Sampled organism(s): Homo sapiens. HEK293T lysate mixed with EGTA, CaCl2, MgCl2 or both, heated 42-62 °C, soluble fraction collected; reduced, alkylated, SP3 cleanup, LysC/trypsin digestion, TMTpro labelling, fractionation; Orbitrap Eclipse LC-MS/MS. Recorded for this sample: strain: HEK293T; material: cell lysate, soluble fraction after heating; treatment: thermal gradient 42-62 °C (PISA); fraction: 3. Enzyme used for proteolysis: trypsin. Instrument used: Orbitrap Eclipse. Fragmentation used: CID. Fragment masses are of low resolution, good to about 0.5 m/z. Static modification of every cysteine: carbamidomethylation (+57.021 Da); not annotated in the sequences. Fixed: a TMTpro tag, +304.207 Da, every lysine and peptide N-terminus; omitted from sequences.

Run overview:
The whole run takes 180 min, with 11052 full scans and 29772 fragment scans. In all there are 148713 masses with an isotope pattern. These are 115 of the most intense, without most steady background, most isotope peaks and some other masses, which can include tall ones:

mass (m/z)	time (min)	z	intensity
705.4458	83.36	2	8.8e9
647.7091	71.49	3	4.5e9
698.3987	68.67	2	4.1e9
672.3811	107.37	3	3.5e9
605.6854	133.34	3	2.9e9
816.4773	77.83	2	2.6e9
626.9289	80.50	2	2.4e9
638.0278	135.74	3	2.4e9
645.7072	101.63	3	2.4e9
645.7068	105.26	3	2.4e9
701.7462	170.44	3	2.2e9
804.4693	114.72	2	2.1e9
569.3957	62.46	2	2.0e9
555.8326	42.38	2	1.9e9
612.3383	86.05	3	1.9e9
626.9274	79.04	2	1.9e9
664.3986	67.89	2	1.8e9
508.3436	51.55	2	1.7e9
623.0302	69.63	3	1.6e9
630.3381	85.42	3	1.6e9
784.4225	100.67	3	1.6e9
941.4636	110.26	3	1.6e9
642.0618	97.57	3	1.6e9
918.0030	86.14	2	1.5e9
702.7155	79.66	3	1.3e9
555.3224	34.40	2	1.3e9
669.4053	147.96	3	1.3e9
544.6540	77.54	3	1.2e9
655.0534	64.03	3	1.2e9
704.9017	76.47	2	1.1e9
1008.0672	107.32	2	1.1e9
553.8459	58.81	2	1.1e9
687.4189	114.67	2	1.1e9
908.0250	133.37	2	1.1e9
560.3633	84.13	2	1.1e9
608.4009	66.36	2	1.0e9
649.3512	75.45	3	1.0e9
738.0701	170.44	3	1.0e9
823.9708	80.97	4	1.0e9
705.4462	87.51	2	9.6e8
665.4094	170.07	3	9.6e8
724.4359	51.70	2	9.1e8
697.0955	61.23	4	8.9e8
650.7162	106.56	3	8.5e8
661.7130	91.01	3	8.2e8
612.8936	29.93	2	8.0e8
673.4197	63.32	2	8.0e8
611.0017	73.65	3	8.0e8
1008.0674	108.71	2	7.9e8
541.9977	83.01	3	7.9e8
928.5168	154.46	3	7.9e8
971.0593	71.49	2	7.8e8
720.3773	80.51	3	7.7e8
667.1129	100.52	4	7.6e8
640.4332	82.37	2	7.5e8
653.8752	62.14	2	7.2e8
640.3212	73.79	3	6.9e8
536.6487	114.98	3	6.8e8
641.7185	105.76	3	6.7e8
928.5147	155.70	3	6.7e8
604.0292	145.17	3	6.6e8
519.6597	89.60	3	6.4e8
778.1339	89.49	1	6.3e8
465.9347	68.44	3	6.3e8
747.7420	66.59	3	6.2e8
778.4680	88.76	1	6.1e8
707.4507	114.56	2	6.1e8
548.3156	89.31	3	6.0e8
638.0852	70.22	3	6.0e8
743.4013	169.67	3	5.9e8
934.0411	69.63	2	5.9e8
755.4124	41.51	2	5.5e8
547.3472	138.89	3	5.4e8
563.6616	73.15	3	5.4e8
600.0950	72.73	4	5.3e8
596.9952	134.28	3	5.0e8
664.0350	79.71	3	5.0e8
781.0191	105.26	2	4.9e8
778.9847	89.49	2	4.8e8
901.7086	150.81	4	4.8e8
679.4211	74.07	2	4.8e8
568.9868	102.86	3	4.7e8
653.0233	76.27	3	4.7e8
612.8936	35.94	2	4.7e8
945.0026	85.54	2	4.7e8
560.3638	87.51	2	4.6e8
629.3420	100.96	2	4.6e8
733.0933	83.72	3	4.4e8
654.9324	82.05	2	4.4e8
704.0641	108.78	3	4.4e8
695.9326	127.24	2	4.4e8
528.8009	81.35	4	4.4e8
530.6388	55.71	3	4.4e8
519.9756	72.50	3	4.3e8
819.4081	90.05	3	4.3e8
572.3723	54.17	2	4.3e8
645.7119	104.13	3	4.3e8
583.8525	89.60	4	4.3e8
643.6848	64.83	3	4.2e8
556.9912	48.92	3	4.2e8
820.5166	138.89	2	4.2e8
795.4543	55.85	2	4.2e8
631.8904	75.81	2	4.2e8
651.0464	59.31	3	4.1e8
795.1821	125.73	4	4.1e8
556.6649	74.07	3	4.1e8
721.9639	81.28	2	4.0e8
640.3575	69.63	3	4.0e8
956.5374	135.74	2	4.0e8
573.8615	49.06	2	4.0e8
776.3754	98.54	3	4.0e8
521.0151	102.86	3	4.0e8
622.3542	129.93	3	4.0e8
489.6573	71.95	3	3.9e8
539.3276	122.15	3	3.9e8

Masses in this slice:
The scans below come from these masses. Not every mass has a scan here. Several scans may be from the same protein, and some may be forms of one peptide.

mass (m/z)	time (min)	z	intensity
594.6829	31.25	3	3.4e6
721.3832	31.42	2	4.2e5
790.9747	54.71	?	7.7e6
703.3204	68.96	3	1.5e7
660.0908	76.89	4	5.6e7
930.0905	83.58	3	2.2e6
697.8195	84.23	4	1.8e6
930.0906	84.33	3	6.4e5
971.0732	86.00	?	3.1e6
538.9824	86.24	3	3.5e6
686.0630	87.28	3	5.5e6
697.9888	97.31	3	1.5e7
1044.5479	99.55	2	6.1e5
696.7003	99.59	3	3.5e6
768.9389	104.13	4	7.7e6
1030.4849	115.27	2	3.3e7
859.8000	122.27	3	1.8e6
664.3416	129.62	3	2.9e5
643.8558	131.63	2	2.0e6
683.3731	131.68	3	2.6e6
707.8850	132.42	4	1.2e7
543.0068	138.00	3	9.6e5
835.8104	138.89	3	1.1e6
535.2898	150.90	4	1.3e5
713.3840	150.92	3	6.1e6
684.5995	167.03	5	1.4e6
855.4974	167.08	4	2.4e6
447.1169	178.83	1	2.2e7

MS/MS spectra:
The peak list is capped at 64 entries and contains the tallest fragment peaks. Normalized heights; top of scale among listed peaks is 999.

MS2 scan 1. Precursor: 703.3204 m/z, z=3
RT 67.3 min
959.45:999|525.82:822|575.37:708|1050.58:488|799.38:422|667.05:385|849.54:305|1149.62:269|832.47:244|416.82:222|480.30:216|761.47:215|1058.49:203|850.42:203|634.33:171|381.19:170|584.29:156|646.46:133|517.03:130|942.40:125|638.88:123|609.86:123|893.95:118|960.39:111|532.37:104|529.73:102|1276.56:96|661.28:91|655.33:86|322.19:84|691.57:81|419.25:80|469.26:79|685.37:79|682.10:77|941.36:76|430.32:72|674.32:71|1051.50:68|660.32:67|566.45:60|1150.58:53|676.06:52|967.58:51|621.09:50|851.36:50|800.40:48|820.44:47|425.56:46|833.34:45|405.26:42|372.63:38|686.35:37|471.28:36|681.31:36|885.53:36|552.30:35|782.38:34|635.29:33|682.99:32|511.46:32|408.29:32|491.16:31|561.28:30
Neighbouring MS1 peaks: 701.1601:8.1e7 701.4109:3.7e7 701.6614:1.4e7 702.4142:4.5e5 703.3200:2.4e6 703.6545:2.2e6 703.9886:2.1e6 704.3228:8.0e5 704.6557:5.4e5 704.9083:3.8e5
Ion assignments: y2+ at 322.19 | y3+ at 469.26 | y4+ at 584.29 | y6+ at 799.38 | y7+ at 959.45 | y7++ at 480.30 | y8+ at 1058.49 | y8++ at 529.73 | y9+ at 1276.56 | y9++ at 638.88 | y10++ at 674.32 | b1+ at 419.25 | b2+ at 532.37 | b3+ at 646.46 | b4+ at 761.47 | b5+ at 832.47 | b5++ at 416.82 | b6+ at 1050.58 | b6++ at 525.82 | b7+ at 1149.62 | b7++ at 575.37 | b8++ at 655.33 | b11++ at 820.44 | b12++ at 893.95 | b13++ at 967.58 | y5-NH3+ at 681.31 | y6-NH3+ at 782.38 | y7-H2O+ at 941.36 | y7-NH3+ at 942.40 | y7-H2O++ at 471.28 | y6+ iso1 at 800.40 | b5+ iso1 at 833.34 | y7+ iso1 at 960.39 | b6+ iso1 at 1051.50 | b7+ iso1 at 1150.58
Top hit: NINDAW(diox)VCTNDM(ox)FR (prob. 0.90)
Protein: Nuclear transport factor 2 (NUTF2, P61970)

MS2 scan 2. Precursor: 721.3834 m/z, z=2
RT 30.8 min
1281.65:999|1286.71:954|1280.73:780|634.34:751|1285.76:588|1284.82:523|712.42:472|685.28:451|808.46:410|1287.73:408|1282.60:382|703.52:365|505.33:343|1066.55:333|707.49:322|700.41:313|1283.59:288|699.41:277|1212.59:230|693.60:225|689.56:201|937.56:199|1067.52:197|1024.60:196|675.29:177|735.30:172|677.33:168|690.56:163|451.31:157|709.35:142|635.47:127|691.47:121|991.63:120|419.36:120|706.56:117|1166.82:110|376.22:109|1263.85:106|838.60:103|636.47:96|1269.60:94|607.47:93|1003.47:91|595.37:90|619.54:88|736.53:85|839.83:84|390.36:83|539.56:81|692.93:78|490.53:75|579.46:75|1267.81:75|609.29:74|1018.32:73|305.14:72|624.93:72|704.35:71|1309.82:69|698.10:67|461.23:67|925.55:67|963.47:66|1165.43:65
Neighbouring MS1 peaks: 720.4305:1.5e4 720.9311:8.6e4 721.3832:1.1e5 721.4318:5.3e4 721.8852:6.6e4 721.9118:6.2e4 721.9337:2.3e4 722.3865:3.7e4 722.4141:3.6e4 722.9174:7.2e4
Ion assignments: y7+ at 808.46 | y8+ at 937.56 | y9+ at 1066.55 | b2+ at 505.33 | b3+ at 634.34 | b5+ at 838.60 | b9+ at 1267.81 | b1+ or y6++ at 376.22 | prec-H2O++ at 712.42 | b3+ iso1 at 635.47
Top hit: AEEGFTQVTR (prob. 0.99)
Protein: RNA-binding protein PNO1 (PNO1, Q9NRX1)

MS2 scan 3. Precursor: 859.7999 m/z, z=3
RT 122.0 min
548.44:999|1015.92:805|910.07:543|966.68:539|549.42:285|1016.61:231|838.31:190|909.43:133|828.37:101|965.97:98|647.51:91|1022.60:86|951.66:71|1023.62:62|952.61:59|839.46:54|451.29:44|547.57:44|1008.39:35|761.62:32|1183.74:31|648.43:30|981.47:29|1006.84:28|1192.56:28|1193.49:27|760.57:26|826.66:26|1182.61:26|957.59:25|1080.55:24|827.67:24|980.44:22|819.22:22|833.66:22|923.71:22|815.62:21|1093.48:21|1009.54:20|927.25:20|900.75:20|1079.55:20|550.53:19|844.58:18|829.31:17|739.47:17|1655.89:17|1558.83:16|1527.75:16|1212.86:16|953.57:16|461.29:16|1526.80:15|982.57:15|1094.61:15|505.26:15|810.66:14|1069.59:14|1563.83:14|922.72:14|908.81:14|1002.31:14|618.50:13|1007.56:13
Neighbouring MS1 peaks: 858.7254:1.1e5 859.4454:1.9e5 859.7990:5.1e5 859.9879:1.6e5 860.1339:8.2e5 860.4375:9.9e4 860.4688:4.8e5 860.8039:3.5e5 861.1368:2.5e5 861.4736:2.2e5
Ion assignments: y1+ at 451.29 | y2+ at 548.44 | y3+ at 647.51 | y4+ at 760.57 | y5+ at 923.71 | b5+ at 838.31 | b6+ at 951.66 | b7+ at 1022.60 | b8+ at 1182.61 | b11+ at 1526.80 | b12++ at 828.37 | b13++ at 909.43 | b14++ at 965.97 | b15++ at 1015.92 | y2+ iso1 at 549.42 | y3+ iso1 at 648.43 | b5+ iso1 at 839.46 | b7+ iso1 at 1023.62 | b11+ iso1 at 1527.75
Top hit: AEAYVLACTDQQYLVPK (prob. 0.99)
Protein: DNA-directed RNA polymerase I subunit RPA1 (POLR1A, O95602)

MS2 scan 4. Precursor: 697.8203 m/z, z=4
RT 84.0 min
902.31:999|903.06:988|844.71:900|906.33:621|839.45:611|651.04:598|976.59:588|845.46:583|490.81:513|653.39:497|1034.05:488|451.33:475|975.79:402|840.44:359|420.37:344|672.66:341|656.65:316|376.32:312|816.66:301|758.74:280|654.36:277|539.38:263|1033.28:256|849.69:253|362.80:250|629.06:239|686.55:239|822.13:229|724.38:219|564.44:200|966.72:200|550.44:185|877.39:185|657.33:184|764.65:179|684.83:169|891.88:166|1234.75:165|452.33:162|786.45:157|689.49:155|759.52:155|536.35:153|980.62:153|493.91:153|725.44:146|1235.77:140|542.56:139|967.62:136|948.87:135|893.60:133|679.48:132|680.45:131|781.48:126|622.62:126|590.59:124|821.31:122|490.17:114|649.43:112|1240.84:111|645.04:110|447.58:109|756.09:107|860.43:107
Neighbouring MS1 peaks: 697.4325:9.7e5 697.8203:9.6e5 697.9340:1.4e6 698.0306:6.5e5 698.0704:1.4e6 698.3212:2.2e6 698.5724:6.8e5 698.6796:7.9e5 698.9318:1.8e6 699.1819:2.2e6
Ion assignments: y6+ at 689.49 | y7+ at 786.45 | y15++ at 844.71 | y16++ at 902.31 | y17++ at 975.79 | y17+++ at 651.04 | y18++ at 1033.28 | b1+ at 376.32 | b2+ at 539.38 | b3+ at 653.39 | b4+ at 724.38 | b5+ at 839.45 | y13++ or b11-H2O++ at 758.74 | b3+ iso1 at 654.36 | b5+ iso1 at 840.44
Top hit: AYNADFDGDEMNAHFPQSELGR (prob. 0.90)
Protein: DNA-directed RNA polymerase I subunit RPA1 (POLR1A, O95602)

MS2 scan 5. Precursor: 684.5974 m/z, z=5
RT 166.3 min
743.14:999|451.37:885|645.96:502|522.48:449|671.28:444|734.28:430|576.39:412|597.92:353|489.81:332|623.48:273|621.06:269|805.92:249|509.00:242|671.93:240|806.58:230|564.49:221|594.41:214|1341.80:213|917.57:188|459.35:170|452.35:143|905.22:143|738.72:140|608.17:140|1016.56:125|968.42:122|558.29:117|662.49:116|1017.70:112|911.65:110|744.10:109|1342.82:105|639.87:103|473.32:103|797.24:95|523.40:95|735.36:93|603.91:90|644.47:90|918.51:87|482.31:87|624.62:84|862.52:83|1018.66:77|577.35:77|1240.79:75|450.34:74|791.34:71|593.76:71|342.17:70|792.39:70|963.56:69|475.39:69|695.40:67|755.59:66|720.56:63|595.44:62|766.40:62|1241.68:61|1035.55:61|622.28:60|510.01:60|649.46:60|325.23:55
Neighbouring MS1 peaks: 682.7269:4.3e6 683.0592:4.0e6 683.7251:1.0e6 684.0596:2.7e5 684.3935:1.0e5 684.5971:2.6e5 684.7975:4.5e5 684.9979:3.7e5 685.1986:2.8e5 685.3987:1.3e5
Ion assignments: y1+ at 451.37 | y2+ at 522.48 | y3+ at 623.48 | y8++ at 489.81 | y12++ at 645.96 | y14++ at 743.14 | y18++ at 905.22 | b2+ at 475.39 | b3+ at 576.39 | b6+ at 917.57 | b6++ at 459.35 | b8++ at 564.49 | b9+ at 1240.79 | b9++ at 621.06 | b10+ at 1341.80 | b16++ at 911.65 | b17++ at 968.42 | b18++ at 1016.56 | y1+ iso1 at 452.35 | y2+ iso1 at 523.40 | b3+ iso1 at 577.35 | y3+ iso1 at 624.62 | b6+ iso1 at 918.51 | b9+ iso1 at 1241.68 | b10+ iso1 at 1342.82
Top hit: AVTPPM(ox)PLLTPATPGGLPPAAAVAAAAATAK (prob. 0.90)
Protein: Poly(U)-binding-splicing factor PUF60 (PUF60, Q9UHX1)

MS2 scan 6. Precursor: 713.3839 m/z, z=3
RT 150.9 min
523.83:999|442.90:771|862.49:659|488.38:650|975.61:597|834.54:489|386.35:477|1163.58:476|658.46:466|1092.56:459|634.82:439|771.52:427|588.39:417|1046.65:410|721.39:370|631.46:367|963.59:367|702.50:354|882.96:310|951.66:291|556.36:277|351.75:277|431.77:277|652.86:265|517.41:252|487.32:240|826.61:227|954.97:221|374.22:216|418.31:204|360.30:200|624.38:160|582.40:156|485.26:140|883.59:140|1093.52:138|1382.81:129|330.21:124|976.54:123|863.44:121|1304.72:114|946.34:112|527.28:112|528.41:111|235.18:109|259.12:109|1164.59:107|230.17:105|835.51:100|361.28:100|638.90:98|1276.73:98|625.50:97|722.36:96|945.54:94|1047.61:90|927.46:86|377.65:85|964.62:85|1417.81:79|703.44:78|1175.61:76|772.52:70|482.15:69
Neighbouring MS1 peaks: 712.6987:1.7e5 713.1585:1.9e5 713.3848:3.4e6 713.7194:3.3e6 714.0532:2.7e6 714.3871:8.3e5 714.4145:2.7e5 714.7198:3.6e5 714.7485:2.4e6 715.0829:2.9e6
Ion assignments: y3+ at 374.22 | y4+ at 487.32 | y5+ at 624.38 | y6+ at 721.39 | y7+ at 834.54 | y8+ at 963.59 | y8++ at 482.15 | y9+ at 1092.56 | y10+ at 1163.58 | y10++ at 582.40 | y11+ at 1276.73 | y11++ at 638.90 | b1+ at 418.31 | b2+ at 517.41 | b3+ at 631.46 | b4+ at 702.50 | b4++ at 351.75 | b5+ at 862.49 | b5++ at 431.77 | b6+ at 975.61 | b6++ at 488.38 | b7+ at 1046.65 | b7++ at 523.83 | b8+ at 1175.61 | b8++ at 588.39 | b9+ at 1304.72 | b9++ at 652.86 | b10+ at 1417.81 | b12++ at 826.61 | b13++ at 882.96 | b14++ at 951.66 | b14+++ at 634.82 | b15+++ at 658.46 | y8-H2O+ at 945.54 | y6+ iso1 at 722.36 | y7+ iso1 at 835.51 | b5+ iso1 at 863.44 | y8+ iso1 at 964.62 | b6+ iso1 at 976.54 | b7+ iso1 at 1047.61 | y9+ iso1 at 1093.52 | y10+ iso1 at 1164.59
Top hit: LVNACLAEELPHIHAF (prob. 0.99)
Protein: BolA-like protein 2 (BOLA2, Q9H3K6)

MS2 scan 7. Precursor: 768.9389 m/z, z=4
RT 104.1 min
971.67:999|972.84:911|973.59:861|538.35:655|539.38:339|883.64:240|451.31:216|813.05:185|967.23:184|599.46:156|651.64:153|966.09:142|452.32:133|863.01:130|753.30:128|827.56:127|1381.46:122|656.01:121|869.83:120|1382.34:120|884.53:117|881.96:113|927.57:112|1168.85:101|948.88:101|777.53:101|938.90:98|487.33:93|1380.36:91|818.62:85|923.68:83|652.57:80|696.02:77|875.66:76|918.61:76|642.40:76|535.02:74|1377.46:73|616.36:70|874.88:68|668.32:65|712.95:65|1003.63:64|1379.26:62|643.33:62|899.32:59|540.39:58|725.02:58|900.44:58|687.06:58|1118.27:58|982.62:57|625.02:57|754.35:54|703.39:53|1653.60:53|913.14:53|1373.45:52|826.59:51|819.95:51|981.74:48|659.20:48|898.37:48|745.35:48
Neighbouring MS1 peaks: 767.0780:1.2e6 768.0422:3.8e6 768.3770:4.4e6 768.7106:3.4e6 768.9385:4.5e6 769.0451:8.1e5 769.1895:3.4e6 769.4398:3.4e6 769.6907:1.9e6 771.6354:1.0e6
Ion assignments: y4+ at 487.33 | y5+ at 616.36 | y6+ at 745.35 | y8++ at 625.02 | y9++ at 668.32 | y10++ at 725.02 | y13++ at 881.96 | y14++ at 938.90 | y17++ at 1118.27 | y18++ at 1168.85 | b4++ at 535.02 | b6++ at 656.01 | b7++ at 712.95 | b8++ at 777.53 | b9++ at 813.05 | b10++ at 869.83 | b11++ at 913.14 | b12++ at 948.88 | b15+++ at 863.01 | b18+++ at 967.23 | b5++ or y5-NH3+ at 599.46
Top hit: KTTEELNEALSAKEEIAQR (prob. 0.99)
Protein: Protein Hook homolog 3 (HOOK3, Q86VS8)

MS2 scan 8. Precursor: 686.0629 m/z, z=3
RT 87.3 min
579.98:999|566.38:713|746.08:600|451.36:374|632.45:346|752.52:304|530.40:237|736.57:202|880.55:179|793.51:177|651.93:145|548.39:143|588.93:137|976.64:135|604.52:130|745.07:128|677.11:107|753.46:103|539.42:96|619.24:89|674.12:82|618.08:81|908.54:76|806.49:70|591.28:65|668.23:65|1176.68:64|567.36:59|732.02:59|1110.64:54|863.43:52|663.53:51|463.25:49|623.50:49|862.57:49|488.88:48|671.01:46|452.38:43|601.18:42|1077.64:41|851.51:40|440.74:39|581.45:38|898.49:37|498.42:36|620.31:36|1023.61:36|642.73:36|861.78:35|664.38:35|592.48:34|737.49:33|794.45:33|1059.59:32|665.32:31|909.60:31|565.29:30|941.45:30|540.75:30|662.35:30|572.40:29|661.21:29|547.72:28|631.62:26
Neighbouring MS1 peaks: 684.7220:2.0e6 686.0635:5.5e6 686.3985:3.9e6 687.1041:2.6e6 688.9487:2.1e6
Ion assignments: y1+ at 451.36 | y2+ at 566.38 | y4+ at 736.57 | y5+ at 793.51 | y6+ at 880.55 | b5+ at 806.49 | b7+ at 976.64 | b7++ at 488.88 | b8+ at 1077.64 | b8++ at 539.42 | b9+ at 1176.68 | b10++ at 632.45 | b13++ at 746.08 | y2-H2O+ at 548.39 | y6-H2O+ at 862.57 | b8-H2O+ at 1059.59 | b8-H2O++ at 530.40 | b9-H2O++ at 579.98 | b11-H2O++ at 651.93 | y1+ iso1 at 452.38 | y2+ iso1 at 567.36 | y4+ iso1 at 737.49
Top hit: EGTTLGLTVSGGIDK (prob. 0.99)
Protein: Glutamate receptor-interacting protein 1 (GRIP1, Q9Y3R0)

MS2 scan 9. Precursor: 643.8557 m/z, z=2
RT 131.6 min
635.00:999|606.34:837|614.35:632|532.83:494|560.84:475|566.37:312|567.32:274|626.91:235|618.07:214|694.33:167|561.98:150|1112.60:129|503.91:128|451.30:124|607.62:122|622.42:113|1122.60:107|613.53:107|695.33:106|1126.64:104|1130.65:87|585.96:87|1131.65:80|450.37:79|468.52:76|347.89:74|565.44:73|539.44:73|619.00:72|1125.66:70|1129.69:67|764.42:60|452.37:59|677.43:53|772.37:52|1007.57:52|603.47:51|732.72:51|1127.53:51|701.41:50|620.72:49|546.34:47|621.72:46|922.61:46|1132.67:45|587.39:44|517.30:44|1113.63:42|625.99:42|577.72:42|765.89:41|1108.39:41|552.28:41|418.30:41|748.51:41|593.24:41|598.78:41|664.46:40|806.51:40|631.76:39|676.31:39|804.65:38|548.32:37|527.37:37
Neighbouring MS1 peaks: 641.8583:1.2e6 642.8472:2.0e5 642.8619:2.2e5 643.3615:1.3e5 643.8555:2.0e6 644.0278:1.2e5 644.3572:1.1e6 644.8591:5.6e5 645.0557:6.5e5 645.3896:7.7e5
Ion assignments: nothing assigned
Top hit: no reliable match

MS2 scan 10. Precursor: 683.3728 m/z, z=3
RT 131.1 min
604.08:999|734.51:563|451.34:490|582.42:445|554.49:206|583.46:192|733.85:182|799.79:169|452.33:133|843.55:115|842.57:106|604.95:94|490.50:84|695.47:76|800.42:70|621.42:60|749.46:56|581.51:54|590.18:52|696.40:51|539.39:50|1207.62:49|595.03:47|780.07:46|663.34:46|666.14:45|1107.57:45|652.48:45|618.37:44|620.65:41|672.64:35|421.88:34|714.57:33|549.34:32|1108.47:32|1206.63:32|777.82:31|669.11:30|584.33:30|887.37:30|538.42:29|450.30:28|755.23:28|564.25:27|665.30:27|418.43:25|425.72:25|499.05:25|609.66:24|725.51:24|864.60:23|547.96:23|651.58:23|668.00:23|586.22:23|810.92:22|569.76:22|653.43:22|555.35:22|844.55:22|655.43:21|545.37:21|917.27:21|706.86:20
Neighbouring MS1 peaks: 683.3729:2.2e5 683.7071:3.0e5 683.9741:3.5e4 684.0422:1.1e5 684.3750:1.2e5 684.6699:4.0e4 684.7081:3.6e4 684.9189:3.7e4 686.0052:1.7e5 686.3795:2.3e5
Ion assignments: y1+ at 451.34 | y2+ at 582.42 | y3+ at 695.47 | y4+ at 842.57 | b1+ at 418.43 | b2+ at 549.34 | b4+ at 749.46 | b5+ at 864.60 | b6++ at 490.50 | b7+ at 1107.57 | b7++ at 554.49 | b8+ at 1206.63 | b8++ at 604.08 | b10++ at 733.85 | b11++ at 799.79 | y1+ iso1 at 452.33 | y2+ iso1 at 583.46 | b7+ iso1 at 1108.47
Top hit: IMAEDDQVFLMK (prob. 0.99)
Protein: Cytoplasmic dynein 1 light intermediate chain 1 (DYNC1LI1, Q9Y6G9)

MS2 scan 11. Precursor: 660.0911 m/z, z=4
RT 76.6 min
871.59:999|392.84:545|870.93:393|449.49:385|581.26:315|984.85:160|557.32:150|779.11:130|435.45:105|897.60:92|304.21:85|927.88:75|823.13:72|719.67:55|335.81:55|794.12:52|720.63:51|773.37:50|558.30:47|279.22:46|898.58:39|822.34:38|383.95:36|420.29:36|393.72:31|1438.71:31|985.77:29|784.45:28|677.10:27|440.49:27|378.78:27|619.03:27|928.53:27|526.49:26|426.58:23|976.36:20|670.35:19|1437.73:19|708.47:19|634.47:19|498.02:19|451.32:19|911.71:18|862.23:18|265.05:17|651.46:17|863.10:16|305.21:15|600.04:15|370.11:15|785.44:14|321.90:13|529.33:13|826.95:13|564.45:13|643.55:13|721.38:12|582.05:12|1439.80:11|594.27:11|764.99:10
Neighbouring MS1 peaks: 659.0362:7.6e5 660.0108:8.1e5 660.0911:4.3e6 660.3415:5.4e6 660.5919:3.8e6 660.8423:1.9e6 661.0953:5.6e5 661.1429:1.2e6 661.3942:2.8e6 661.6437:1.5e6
Ion assignments: y2+ at 304.21 | y12++ at 677.10 | y14++ at 794.12 | y15++ at 822.34 | y16++ at 870.93 | y16+++ at 581.26 | y17++ at 927.88 | y17+++ at 619.03 | y18++ at 984.85 | b1+ at 420.29 | b2+ at 557.32 | b2++ at 279.22 | b3++ at 335.81 | b4+ at 784.45 | b4++ at 392.84 | b5+ at 897.60 | b5++ at 449.49 | b7++ at 526.49 | b19+++ at 779.11 | b2+ iso1 at 558.30 | b4+ iso1 at 785.44 | b5+ iso1 at 898.58
Top hit: DHINLPGFSGQNPLRGPNDER (prob. 0.99)
Protein: Purine nucleoside phosphorylase (PNP, P00491)

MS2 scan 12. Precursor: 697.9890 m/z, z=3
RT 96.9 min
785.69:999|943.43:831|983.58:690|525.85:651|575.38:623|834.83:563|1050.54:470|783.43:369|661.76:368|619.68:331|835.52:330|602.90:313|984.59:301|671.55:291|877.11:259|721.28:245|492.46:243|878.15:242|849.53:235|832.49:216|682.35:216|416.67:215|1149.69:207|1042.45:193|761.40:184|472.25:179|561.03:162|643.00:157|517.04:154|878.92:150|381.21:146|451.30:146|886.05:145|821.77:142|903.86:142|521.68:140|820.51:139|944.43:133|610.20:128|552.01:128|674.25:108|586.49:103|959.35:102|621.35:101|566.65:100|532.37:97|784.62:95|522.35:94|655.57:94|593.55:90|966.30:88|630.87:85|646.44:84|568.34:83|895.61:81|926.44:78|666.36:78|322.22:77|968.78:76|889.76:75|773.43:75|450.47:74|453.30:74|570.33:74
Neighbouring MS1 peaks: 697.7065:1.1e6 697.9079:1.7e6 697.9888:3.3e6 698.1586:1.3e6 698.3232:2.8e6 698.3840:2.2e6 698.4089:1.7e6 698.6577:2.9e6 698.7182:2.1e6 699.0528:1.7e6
Relative to scan 1, the neutral mass is about 15.99 Da lighter. Recurring here: scan 1's b5+, b6+, b6++, b7+, b7++, b8++, b11++ and y2+. Shifted by that mass, divided by the ion's charge: that scan's b12++ to 886.05, y3+ to 453.30, y4+ to 568.34, y6+ to 783.43, y7+ to 943.43.
Ion assignments: y2+ at 322.22 | y3+ at 453.30 | y4+ at 568.34 | y5+ at 682.35 | y6+ at 783.43 | y7+ at 943.43 | y7++ at 472.25 | y8+ at 1042.45 | y8++ at 521.68 | y9++ at 630.87 | y10++ at 666.36 | b2+ at 532.37 | b3+ at 646.44 | b4+ at 761.40 | b5+ at 832.49 | b6+ at 1050.54 | b6++ at 525.85 | b7+ at 1149.69 | b7++ at 575.38 | b8++ at 655.57 | b11++ at 820.51 | b12++ at 886.05 | y7-NH3+ at 926.44 | b12-H2O++ at 877.11 | y6+ iso1 at 784.62 | y7+ iso1 at 944.43
Top hit: NINDAW(diox)VCTNDMFR (prob. 0.90)
Protein: Nuclear transport factor 2 (NUTF2, P61970)

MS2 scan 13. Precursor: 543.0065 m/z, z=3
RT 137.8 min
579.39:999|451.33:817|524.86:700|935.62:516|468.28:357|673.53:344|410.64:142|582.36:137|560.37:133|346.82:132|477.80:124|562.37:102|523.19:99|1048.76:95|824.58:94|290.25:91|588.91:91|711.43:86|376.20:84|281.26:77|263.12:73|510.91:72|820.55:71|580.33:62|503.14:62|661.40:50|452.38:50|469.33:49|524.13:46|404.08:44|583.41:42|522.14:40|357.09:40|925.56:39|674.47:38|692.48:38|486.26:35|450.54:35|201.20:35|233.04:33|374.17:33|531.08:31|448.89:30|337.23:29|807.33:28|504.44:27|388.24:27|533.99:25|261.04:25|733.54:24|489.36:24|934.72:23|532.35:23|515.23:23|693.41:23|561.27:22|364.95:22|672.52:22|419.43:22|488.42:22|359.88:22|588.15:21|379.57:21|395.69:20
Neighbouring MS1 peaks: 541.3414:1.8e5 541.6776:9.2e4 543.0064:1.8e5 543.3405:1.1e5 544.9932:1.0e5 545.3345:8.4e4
Ion assignments: y1+ at 451.33 | y2+ at 579.39 | y2++ at 290.25 | y3+ at 692.48 | y3++ at 346.82 | y5++ at 477.80 | b1+ at 376.20 | b2+ at 489.36 | b3+ at 560.37 | b4+ at 673.53 | b4++ at 337.23 | b5+ at 820.55 | b5++ at 410.64 | b6+ at 935.62 | b6++ at 468.28 | b7+ at 1048.76 | b7++ at 524.86 | b8++ at 588.91 | y2-NH3+ at 562.37 | a3+ at 532.35 | y1+ iso1 at 452.38 | b3+ iso1 at 561.27 | y2+ iso1 at 580.33
Top hit: ALALFDIQK (prob. 0.99)
Protein: Zinc finger protein 8 (ZNF8, P17098)

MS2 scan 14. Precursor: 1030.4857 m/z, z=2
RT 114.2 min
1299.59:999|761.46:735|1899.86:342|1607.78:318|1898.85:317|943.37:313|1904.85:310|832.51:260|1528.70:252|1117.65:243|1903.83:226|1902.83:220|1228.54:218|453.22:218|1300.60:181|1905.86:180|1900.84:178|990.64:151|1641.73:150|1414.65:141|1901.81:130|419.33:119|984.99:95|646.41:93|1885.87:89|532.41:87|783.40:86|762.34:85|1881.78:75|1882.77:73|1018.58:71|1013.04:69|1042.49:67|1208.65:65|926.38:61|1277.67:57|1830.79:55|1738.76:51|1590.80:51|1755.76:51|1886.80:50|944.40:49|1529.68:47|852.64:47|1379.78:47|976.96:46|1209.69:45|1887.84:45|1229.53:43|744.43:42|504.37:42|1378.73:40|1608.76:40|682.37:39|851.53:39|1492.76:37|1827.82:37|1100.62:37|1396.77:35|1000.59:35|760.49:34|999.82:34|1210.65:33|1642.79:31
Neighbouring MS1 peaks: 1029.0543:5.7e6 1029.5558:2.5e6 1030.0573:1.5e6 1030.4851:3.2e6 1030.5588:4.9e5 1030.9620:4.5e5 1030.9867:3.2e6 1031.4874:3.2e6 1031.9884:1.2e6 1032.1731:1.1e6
Compared with scan 12, this peptide measures about 31.99 Da lighter. Shared peaks include that scan's b3+, b4+, b5+, y3+, y5+, y6+, y7+ and y8+. Moved by the same mass: scan 12's b6+ to 1018.58, b7+ to 1117.65.
Ion assignments: y3+ at 453.22 | y5+ at 682.37 | y6+ at 783.40 | y7+ at 943.37 | y8+ at 1042.49 | y9+ at 1228.54 | y10+ at 1299.59 | y11+ at 1414.65 | y12+ at 1528.70 | y13+ at 1641.73 | b1+ at 419.33 | b2+ at 532.41 | b3+ at 646.41 | b4+ at 761.46 | b5+ at 832.51 | b6+ at 1018.58 | b7+ at 1117.65 | b8+ at 1277.67 | b9+ at 1378.73 | b10+ at 1492.76 | b11+ at 1607.78 | b12+ at 1738.76 | b13+ at 1885.87 | y7-NH3+ at 926.38 | b4-NH3+ at 744.43 | b6-H2O+ at 1000.59 | b7-NH3+ at 1100.62 | b11-NH3+ at 1590.80 | a2+ at 504.37 | a6+ at 990.64 | b4+ iso1 at 762.34 | y7+ iso1 at 944.40 | y9+ iso1 at 1229.53 | y10+ iso1 at 1300.60 | y12+ iso1 at 1529.68 | b11+ iso1 at 1608.76 | y13+ iso1 at 1642.79 | b13+ iso1 at 1886.80
Top hit: NINDAWVCTNDMFR (prob. 0.99)
Protein: Nuclear transport factor 2 (NUTF2, P61970)

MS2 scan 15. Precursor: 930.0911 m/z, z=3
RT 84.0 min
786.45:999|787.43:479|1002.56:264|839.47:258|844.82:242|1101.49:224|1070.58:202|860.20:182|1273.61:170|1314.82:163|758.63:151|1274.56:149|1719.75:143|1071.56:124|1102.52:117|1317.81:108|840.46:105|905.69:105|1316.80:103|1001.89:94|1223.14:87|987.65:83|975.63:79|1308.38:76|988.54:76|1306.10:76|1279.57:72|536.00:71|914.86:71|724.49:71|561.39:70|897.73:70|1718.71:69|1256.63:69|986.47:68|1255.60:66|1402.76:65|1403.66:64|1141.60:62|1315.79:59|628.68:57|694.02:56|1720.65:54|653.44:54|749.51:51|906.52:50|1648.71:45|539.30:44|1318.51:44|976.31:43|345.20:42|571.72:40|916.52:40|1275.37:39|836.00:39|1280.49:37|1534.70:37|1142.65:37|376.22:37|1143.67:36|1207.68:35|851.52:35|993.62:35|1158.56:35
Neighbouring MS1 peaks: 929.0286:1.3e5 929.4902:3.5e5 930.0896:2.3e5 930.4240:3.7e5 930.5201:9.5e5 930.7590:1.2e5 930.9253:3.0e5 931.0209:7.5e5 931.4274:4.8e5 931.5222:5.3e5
The same neutral mass as scan 4, at another charge and at about the same time. Recurring here: scan 4's b1+, b2+, b3+, b4+, b5+, y7+, y15++ and y17++.
Ion assignments: y5+ at 561.39 | y7+ at 786.45 | y9+ at 1070.58 | y9++ at 536.00 | y12++ at 694.02 | y13++ at 758.63 | y15++ at 844.82 | y17++ at 975.63 | b1+ at 376.22 | b2+ at 539.30 | b3+ at 653.44 | b4+ at 724.49 | b5+ at 839.47 | b6+ at 986.47 | b7+ at 1101.49 | b8+ at 1158.56 | b9+ at 1273.61 | b10+ at 1402.76 | b13+ at 1718.71 | b13++ at 860.20 | b15++ at 1001.89 | y8-NH3+ at 916.52 | y13-H2O++ at 749.51 | b9-NH3+ at 1256.63 | y7+ iso1 at 787.43 | b5+ iso1 at 840.46 | y9+ iso1 at 1071.56 | b7+ iso1 at 1102.52 | b9+ iso1 at 1274.56 | b10+ iso1 at 1403.66
Top hit: AYNADFDGDEMNAHFPQSELGR (prob. 0.99)
Protein: DNA-directed RNA polymerase I subunit RPA1 (POLR1A, O95602)

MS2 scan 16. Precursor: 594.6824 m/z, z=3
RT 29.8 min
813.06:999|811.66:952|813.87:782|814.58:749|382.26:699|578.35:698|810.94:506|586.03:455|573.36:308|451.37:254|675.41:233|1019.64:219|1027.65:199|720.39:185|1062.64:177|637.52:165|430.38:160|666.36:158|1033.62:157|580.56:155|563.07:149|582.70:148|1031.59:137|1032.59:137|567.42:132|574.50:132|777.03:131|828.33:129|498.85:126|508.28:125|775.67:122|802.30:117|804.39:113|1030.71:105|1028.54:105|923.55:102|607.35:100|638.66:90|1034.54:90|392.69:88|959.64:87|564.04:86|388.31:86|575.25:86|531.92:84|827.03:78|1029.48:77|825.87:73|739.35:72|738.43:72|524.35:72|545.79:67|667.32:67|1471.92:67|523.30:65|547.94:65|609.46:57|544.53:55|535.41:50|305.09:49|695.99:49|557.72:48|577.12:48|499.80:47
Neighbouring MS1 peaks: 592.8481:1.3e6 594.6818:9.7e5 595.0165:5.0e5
Ion assignments: y1+ at 451.37 | y4++ at 382.26 | y7+ at 1062.64 | y7++ at 531.92 | y10++ at 695.99 | b4+ at 720.39 | b7+ at 1019.64 | b10++ at 666.36 | y2+ or b3+ at 607.35
Top hit: SNTLPSDVGRK (prob. 0.55)
Protein: Glutamate receptor-interacting protein 1 (GRIP1, Q9Y3R0), if the peptide is right

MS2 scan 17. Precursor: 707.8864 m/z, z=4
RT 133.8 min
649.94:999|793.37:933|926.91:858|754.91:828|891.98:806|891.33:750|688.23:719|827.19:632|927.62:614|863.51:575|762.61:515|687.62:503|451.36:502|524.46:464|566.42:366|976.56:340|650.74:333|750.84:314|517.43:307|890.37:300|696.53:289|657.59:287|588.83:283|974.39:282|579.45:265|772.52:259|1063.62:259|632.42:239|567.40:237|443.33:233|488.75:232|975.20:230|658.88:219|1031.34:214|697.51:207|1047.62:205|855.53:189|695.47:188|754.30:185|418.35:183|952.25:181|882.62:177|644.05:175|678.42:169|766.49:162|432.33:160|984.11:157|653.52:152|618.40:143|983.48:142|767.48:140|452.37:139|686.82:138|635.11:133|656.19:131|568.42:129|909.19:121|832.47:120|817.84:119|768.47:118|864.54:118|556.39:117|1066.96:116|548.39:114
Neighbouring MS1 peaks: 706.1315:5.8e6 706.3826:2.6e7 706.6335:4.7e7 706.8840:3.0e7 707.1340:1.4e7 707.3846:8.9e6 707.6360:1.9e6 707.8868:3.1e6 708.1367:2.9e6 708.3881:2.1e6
Ion assignments: y1+ at 451.36 | y2+ at 579.45 | y4+ at 855.53 | y6+ at 1063.62 | y8++ at 657.59 | y10++ at 762.61 | y12++ at 891.98 | y13++ at 926.91 | b1+ at 418.35 | b2+ at 517.43 | b3+ at 632.42 | b5+ at 863.51 | b6+ at 976.56 | b7+ at 1047.62 | b9++ at 653.52 | b14++ at 952.25 | b17+++ at 750.84 | y11++ or b12++ at 827.19 | y1+ iso1 at 452.37 | b5+ iso1 at 864.54
Top hit: LVN(deam)ACLAEELPHIHAFEQK (prob. 0.98)
Protein: BolA-like protein 2 (BOLA2, Q9H3K6)

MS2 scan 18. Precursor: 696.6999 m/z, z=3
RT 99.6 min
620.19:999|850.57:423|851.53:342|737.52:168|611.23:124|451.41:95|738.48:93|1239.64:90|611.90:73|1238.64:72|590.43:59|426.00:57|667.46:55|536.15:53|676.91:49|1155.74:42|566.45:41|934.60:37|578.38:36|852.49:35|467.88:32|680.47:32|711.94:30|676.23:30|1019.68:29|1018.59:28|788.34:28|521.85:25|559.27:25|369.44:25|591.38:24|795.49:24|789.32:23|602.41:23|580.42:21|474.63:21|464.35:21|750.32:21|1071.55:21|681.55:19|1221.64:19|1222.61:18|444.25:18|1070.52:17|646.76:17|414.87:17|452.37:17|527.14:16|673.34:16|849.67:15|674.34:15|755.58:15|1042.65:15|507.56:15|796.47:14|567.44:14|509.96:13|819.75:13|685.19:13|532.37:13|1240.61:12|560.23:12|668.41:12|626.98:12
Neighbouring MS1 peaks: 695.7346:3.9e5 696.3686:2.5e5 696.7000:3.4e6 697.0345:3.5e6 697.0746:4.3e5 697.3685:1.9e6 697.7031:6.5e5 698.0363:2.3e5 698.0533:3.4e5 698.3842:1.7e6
Ion assignments: y1+ at 451.41 | y2+ at 566.45 | y3+ at 680.47 | y4+ at 795.49 | y8+ at 1238.64 | y8++ at 620.19 | b3+ at 590.43 | b4+ at 737.52 | b5+ at 850.57 | b7+ at 1018.59 | y9-H2O++ at 667.46 | y8-H2O++ or y8-NH3++ at 611.23 | y1+ iso1 at 452.37 | y2+ iso1 at 567.44 | b3+ iso1 at 591.38 | b4+ iso1 at 738.48 | y4+ iso1 at 796.47
Top hit: DAVFIPAGW(diox)DNDK (prob. 0.90)
Protein: Cytoplasmic dynein 1 light intermediate chain 1 (DYNC1LI1, Q9Y6G9)

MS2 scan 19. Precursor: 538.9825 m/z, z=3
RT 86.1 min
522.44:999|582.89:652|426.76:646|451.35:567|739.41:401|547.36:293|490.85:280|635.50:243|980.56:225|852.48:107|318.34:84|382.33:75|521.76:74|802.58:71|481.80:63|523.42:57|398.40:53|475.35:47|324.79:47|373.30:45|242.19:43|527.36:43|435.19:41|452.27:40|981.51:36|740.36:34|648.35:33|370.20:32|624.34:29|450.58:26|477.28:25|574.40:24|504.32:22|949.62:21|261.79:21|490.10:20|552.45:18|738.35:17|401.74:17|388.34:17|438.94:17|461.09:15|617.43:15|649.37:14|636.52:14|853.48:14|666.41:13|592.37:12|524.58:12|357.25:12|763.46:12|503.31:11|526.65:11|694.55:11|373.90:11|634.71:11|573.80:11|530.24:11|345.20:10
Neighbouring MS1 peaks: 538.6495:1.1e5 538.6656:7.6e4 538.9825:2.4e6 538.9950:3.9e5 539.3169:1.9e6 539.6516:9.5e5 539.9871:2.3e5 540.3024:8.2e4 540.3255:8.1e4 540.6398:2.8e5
Ion assignments: y1+ at 451.35 | y2+ at 522.44 | y2++ at 261.79 | y3+ at 635.50 | y3++ at 318.34 | y4++ at 382.33 | b2+ at 477.28 | b3+ at 624.34 | b4+ at 739.41 | b4++ at 370.20 | b5+ at 852.48 | b5++ at 426.76 | b6+ at 980.56 | b6++ at 490.85 | b7++ at 547.36 | b8++ at 582.89 | y2-H2O+ at 504.32 | b6-H2O++ at 481.80 | y1+ iso1 at 452.27 | y2+ iso1 at 523.42 | y3+ iso1 at 636.52 | b4+ iso1 at 740.36 | b5+ iso1 at 853.48 | b6+ iso1 at 981.51
Top hit: GDFDLQIAK (prob. 0.99)
Protein: HAUS augmin-like complex subunit 3 (HAUS3, Q68CZ6)

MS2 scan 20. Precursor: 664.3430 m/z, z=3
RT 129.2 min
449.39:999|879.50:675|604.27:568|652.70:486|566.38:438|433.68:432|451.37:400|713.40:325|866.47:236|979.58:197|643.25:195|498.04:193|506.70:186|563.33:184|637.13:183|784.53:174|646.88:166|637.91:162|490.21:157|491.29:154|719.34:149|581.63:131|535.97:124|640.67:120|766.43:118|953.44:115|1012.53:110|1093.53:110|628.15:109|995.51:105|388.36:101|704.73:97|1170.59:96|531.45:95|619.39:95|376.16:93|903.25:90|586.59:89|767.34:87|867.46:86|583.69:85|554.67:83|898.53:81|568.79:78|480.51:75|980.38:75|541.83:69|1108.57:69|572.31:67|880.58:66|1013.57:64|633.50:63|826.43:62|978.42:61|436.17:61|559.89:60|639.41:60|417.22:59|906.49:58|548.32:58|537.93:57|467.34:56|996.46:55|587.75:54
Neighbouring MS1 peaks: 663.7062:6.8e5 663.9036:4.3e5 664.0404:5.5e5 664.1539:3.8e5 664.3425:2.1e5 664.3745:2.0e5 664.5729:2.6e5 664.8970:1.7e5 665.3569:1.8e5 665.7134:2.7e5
Ion assignments: y1+ at 451.37 | y2+ at 566.38 | y3+ at 784.53 | y4+ at 898.53 | y5+ at 1012.53 | y5++ at 506.70 | y6++ at 563.33 | y7++ at 637.13 | b3+ at 719.34 | b4+ at 866.47 | b5+ at 979.58 | b5++ at 490.21 | b6+ at 1093.53 | b8++ at 713.40 | y2-H2O+ at 548.32 | y3-H2O+ at 766.43 | y5-NH3+ at 995.51 | y6-NH3+ at 1108.57 | b7++ or b2+ at 604.27 | b4+ iso1 at 867.46 | y5-NH3+ iso1 at 996.46 | y5+ iso1 at 1013.57
Top hit: WLDM(ox)LNNW(diox)DK (prob. 0.90)
Protein: TBC1 domain family member 10A (TBC1D10A, Q9BXI6)

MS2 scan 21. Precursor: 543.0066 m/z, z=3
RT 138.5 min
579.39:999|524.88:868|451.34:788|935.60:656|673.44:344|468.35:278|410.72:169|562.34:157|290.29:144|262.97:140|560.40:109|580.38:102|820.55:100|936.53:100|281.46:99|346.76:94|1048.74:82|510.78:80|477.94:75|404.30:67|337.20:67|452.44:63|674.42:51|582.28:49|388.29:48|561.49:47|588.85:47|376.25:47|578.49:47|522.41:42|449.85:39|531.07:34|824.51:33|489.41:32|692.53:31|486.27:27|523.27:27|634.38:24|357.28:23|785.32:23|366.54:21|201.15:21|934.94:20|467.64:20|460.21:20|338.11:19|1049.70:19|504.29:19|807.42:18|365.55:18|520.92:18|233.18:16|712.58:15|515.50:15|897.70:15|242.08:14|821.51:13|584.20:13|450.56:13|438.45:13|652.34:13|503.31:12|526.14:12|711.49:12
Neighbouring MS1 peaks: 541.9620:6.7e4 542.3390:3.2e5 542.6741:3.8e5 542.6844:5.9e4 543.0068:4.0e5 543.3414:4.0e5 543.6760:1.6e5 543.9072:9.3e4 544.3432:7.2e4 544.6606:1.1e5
The same precursor as scan 13. Recurring here: scan 13's b7++, b8++, y1+, y2+, y2++, y3+, y3++ and y5++.
Ion assignments: y1+ at 451.34 | y2+ at 579.39 | y2++ at 290.29 | y3+ at 692.53 | y3++ at 346.76 | y4++ at 404.30 | y5++ at 477.94 | b1+ at 376.25 | b2+ at 489.41 | b3+ at 560.40 | b4+ at 673.44 | b4++ at 337.20 | b5+ at 820.55 | b5++ at 410.72 | b6+ at 935.60 | b6++ at 468.35 | b7+ at 1048.74 | b7++ at 524.88 | b8++ at 588.85 | y2-NH3+ at 562.34 | y1+ iso1 at 452.44 | b3+ iso1 at 561.49 | y2+ iso1 at 580.38 | b4+ iso1 at 674.42 | b5+ iso1 at 821.51 | b6+ iso1 at 936.53 | b7+ iso1 at 1049.70
Top hit: ALALFDIQK (prob. 0.99)
Protein: Zinc finger protein 8 (ZNF8, P17098)

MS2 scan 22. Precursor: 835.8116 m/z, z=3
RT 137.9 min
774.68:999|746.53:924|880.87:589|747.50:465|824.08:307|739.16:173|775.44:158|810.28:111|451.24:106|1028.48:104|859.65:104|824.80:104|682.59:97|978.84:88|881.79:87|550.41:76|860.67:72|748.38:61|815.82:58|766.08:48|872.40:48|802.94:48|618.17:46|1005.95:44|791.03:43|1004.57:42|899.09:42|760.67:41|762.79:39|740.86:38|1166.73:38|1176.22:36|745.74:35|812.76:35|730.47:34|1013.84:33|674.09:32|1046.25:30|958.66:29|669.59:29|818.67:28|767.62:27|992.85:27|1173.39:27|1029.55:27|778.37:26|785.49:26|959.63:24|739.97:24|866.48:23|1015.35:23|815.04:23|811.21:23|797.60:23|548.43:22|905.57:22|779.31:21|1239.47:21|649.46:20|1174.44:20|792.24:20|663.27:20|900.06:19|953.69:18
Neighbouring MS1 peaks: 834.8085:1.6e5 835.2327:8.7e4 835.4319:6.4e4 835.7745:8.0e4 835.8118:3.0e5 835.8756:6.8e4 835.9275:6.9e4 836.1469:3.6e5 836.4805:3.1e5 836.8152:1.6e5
Ion assignments: y1+ at 451.24 | y2+ at 550.41 | y3+ at 649.46 | y4+ at 746.53 | y5+ at 859.65 | y6+ at 958.66 | b9++ at 682.59 | b10++ at 739.16 | b11++ at 774.68 | b12++ at 824.08 | b13++ at 880.87 | b15++ at 978.84 | b16++ at 1028.48 | y4+ iso1 at 747.50 | y5+ iso1 at 860.67
Top hit: DHSFLTNDELAVLPVVK (prob. 0.99)
Protein: Tyrosine-protein phosphatase non-receptor type 13 (PTPN13, Q12923)

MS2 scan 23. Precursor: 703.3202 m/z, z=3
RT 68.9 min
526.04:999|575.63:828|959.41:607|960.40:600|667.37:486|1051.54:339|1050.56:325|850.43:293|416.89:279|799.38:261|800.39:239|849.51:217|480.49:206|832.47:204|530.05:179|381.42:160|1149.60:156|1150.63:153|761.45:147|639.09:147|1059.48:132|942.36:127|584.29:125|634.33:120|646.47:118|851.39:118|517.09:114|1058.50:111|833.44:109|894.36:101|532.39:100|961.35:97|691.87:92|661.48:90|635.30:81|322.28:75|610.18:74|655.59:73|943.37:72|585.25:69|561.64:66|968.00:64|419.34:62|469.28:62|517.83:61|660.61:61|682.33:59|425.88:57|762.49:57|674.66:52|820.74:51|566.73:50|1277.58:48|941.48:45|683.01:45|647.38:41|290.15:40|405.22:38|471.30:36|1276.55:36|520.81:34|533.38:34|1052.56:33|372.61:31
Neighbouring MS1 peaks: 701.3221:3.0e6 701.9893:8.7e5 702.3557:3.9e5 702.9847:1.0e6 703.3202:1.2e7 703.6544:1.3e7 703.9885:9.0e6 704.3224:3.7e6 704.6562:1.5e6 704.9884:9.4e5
Same precursor as scan 1, but 2 min later. The peaks in common include scan 1's y4+, y6+, y7+, y7++, y8+, y8++, y9+ and y9++.
Ion assignments: y2+ at 322.28 | y3+ at 469.28 | y4+ at 584.29 | y6+ at 799.38 | y7+ at 959.41 | y7++ at 480.49 | y8+ at 1058.50 | y8++ at 530.05 | y9+ at 1276.55 | y9++ at 639.09 | b1+ at 419.34 | b2+ at 532.39 | b4+ at 761.45 | b4++ at 381.42 | b5+ at 832.47 | b5++ at 416.89 | b6+ at 1050.56 | b6++ at 526.04 | b7+ at 1149.60 | b7++ at 575.63 | b8++ at 655.59 | b12++ at 894.36 | y7-H2O+ at 941.48 | y7-NH3+ at 942.36 | y7-H2O++ at 471.30 | y8-H2O++ at 520.81 | b3+ or b8-H2O++ at 646.47 | b2+ iso1 at 533.38 | b4+ iso1 at 762.49 | b5+ iso1 at 833.44 | y7-NH3+ iso1 at 943.37
Top hit: NINDAW(diox)VCTNDM(ox)FR (prob. 0.90)
Protein: Nuclear transport factor 2 (NUTF2, P61970)

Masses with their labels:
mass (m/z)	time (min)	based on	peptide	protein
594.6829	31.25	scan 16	SNTLPSDVGRK (uncertain)	GRIP1, if the peptide is right
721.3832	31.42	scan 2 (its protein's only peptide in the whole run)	AEEGFTQVTR	PNO1 (rests on one peptide)
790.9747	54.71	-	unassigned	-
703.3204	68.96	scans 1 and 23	NINDAW(diox)VCTNDM(ox)FR	NUTF2
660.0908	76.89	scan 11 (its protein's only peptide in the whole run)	DHINLPGFSGQNPLRGPNDER	PNP (rests on one peptide)
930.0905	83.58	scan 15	AYNADFDGDEMNAHFPQSELGR	POLR1A
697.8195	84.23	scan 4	AYNADFDGDEMNAHFPQSELGR	POLR1A
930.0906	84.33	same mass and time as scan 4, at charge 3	AYNADFDGDEMNAHFPQSELGR	POLR1A
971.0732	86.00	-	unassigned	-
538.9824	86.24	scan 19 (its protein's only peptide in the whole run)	GDFDLQIAK	HAUS3 (rests on one peptide)
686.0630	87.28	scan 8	EGTTLGLTVSGGIDK	GRIP1
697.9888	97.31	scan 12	NINDAW(diox)VCTNDMFR	NUTF2
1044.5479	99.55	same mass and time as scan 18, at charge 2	DAVFIPAGW(diox)DNDK	DYNC1LI1
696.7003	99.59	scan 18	DAVFIPAGW(diox)DNDK	DYNC1LI1
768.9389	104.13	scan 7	KTTEELNEALSAKEEIAQR	HOOK3
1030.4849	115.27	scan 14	NINDAWVCTNDMFR	NUTF2
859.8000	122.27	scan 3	AEAYVLACTDQQYLVPK	POLR1A
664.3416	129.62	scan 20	WLDM(ox)LNNW(diox)DK	TBC1D10A
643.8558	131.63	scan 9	unassigned	-
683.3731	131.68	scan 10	IMAEDDQVFLMK	DYNC1LI1
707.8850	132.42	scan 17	LVN(deam)ACLAEELPHIHAFEQK	BOLA2
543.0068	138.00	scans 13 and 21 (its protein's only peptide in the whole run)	ALALFDIQK	ZNF8 (rests on one peptide)
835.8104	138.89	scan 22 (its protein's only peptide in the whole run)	DHSFLTNDELAVLPVVK	PTPN13 (rests on one peptide)
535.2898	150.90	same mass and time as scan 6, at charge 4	LVNACLAEELPHIHAF	BOLA2
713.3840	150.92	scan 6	LVNACLAEELPHIHAF	BOLA2
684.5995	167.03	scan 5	AVTPPM(ox)PLLTPATPGGLPPAAAVAAAAATAK	PUF60
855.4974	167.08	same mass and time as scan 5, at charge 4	AVTPPM(ox)PLLTPATPGGLPPAAAVAAAAATAK	PUF60
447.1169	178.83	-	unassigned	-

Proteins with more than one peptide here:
- Scans 3, 4 and 15: 2 peptides of DNA-directed RNA polymerase I subunit RPA1 (POLR1A, O95602). These scans cover residues 584-622 of its 1720 residues.
- Scans 6 and 17: 2 peptides of BolA-like protein 2 (BOLA2, Q9H3K6). These scans cover residues 55-73 of its 86 residues.
- Scans 10 and 18: 2 peptides of Cytoplasmic dynein 1 light intermediate chain 1 (DYNC1LI1, Q9Y6G9). These scans cover residues 319-331 and 367-378 of its 523 residues.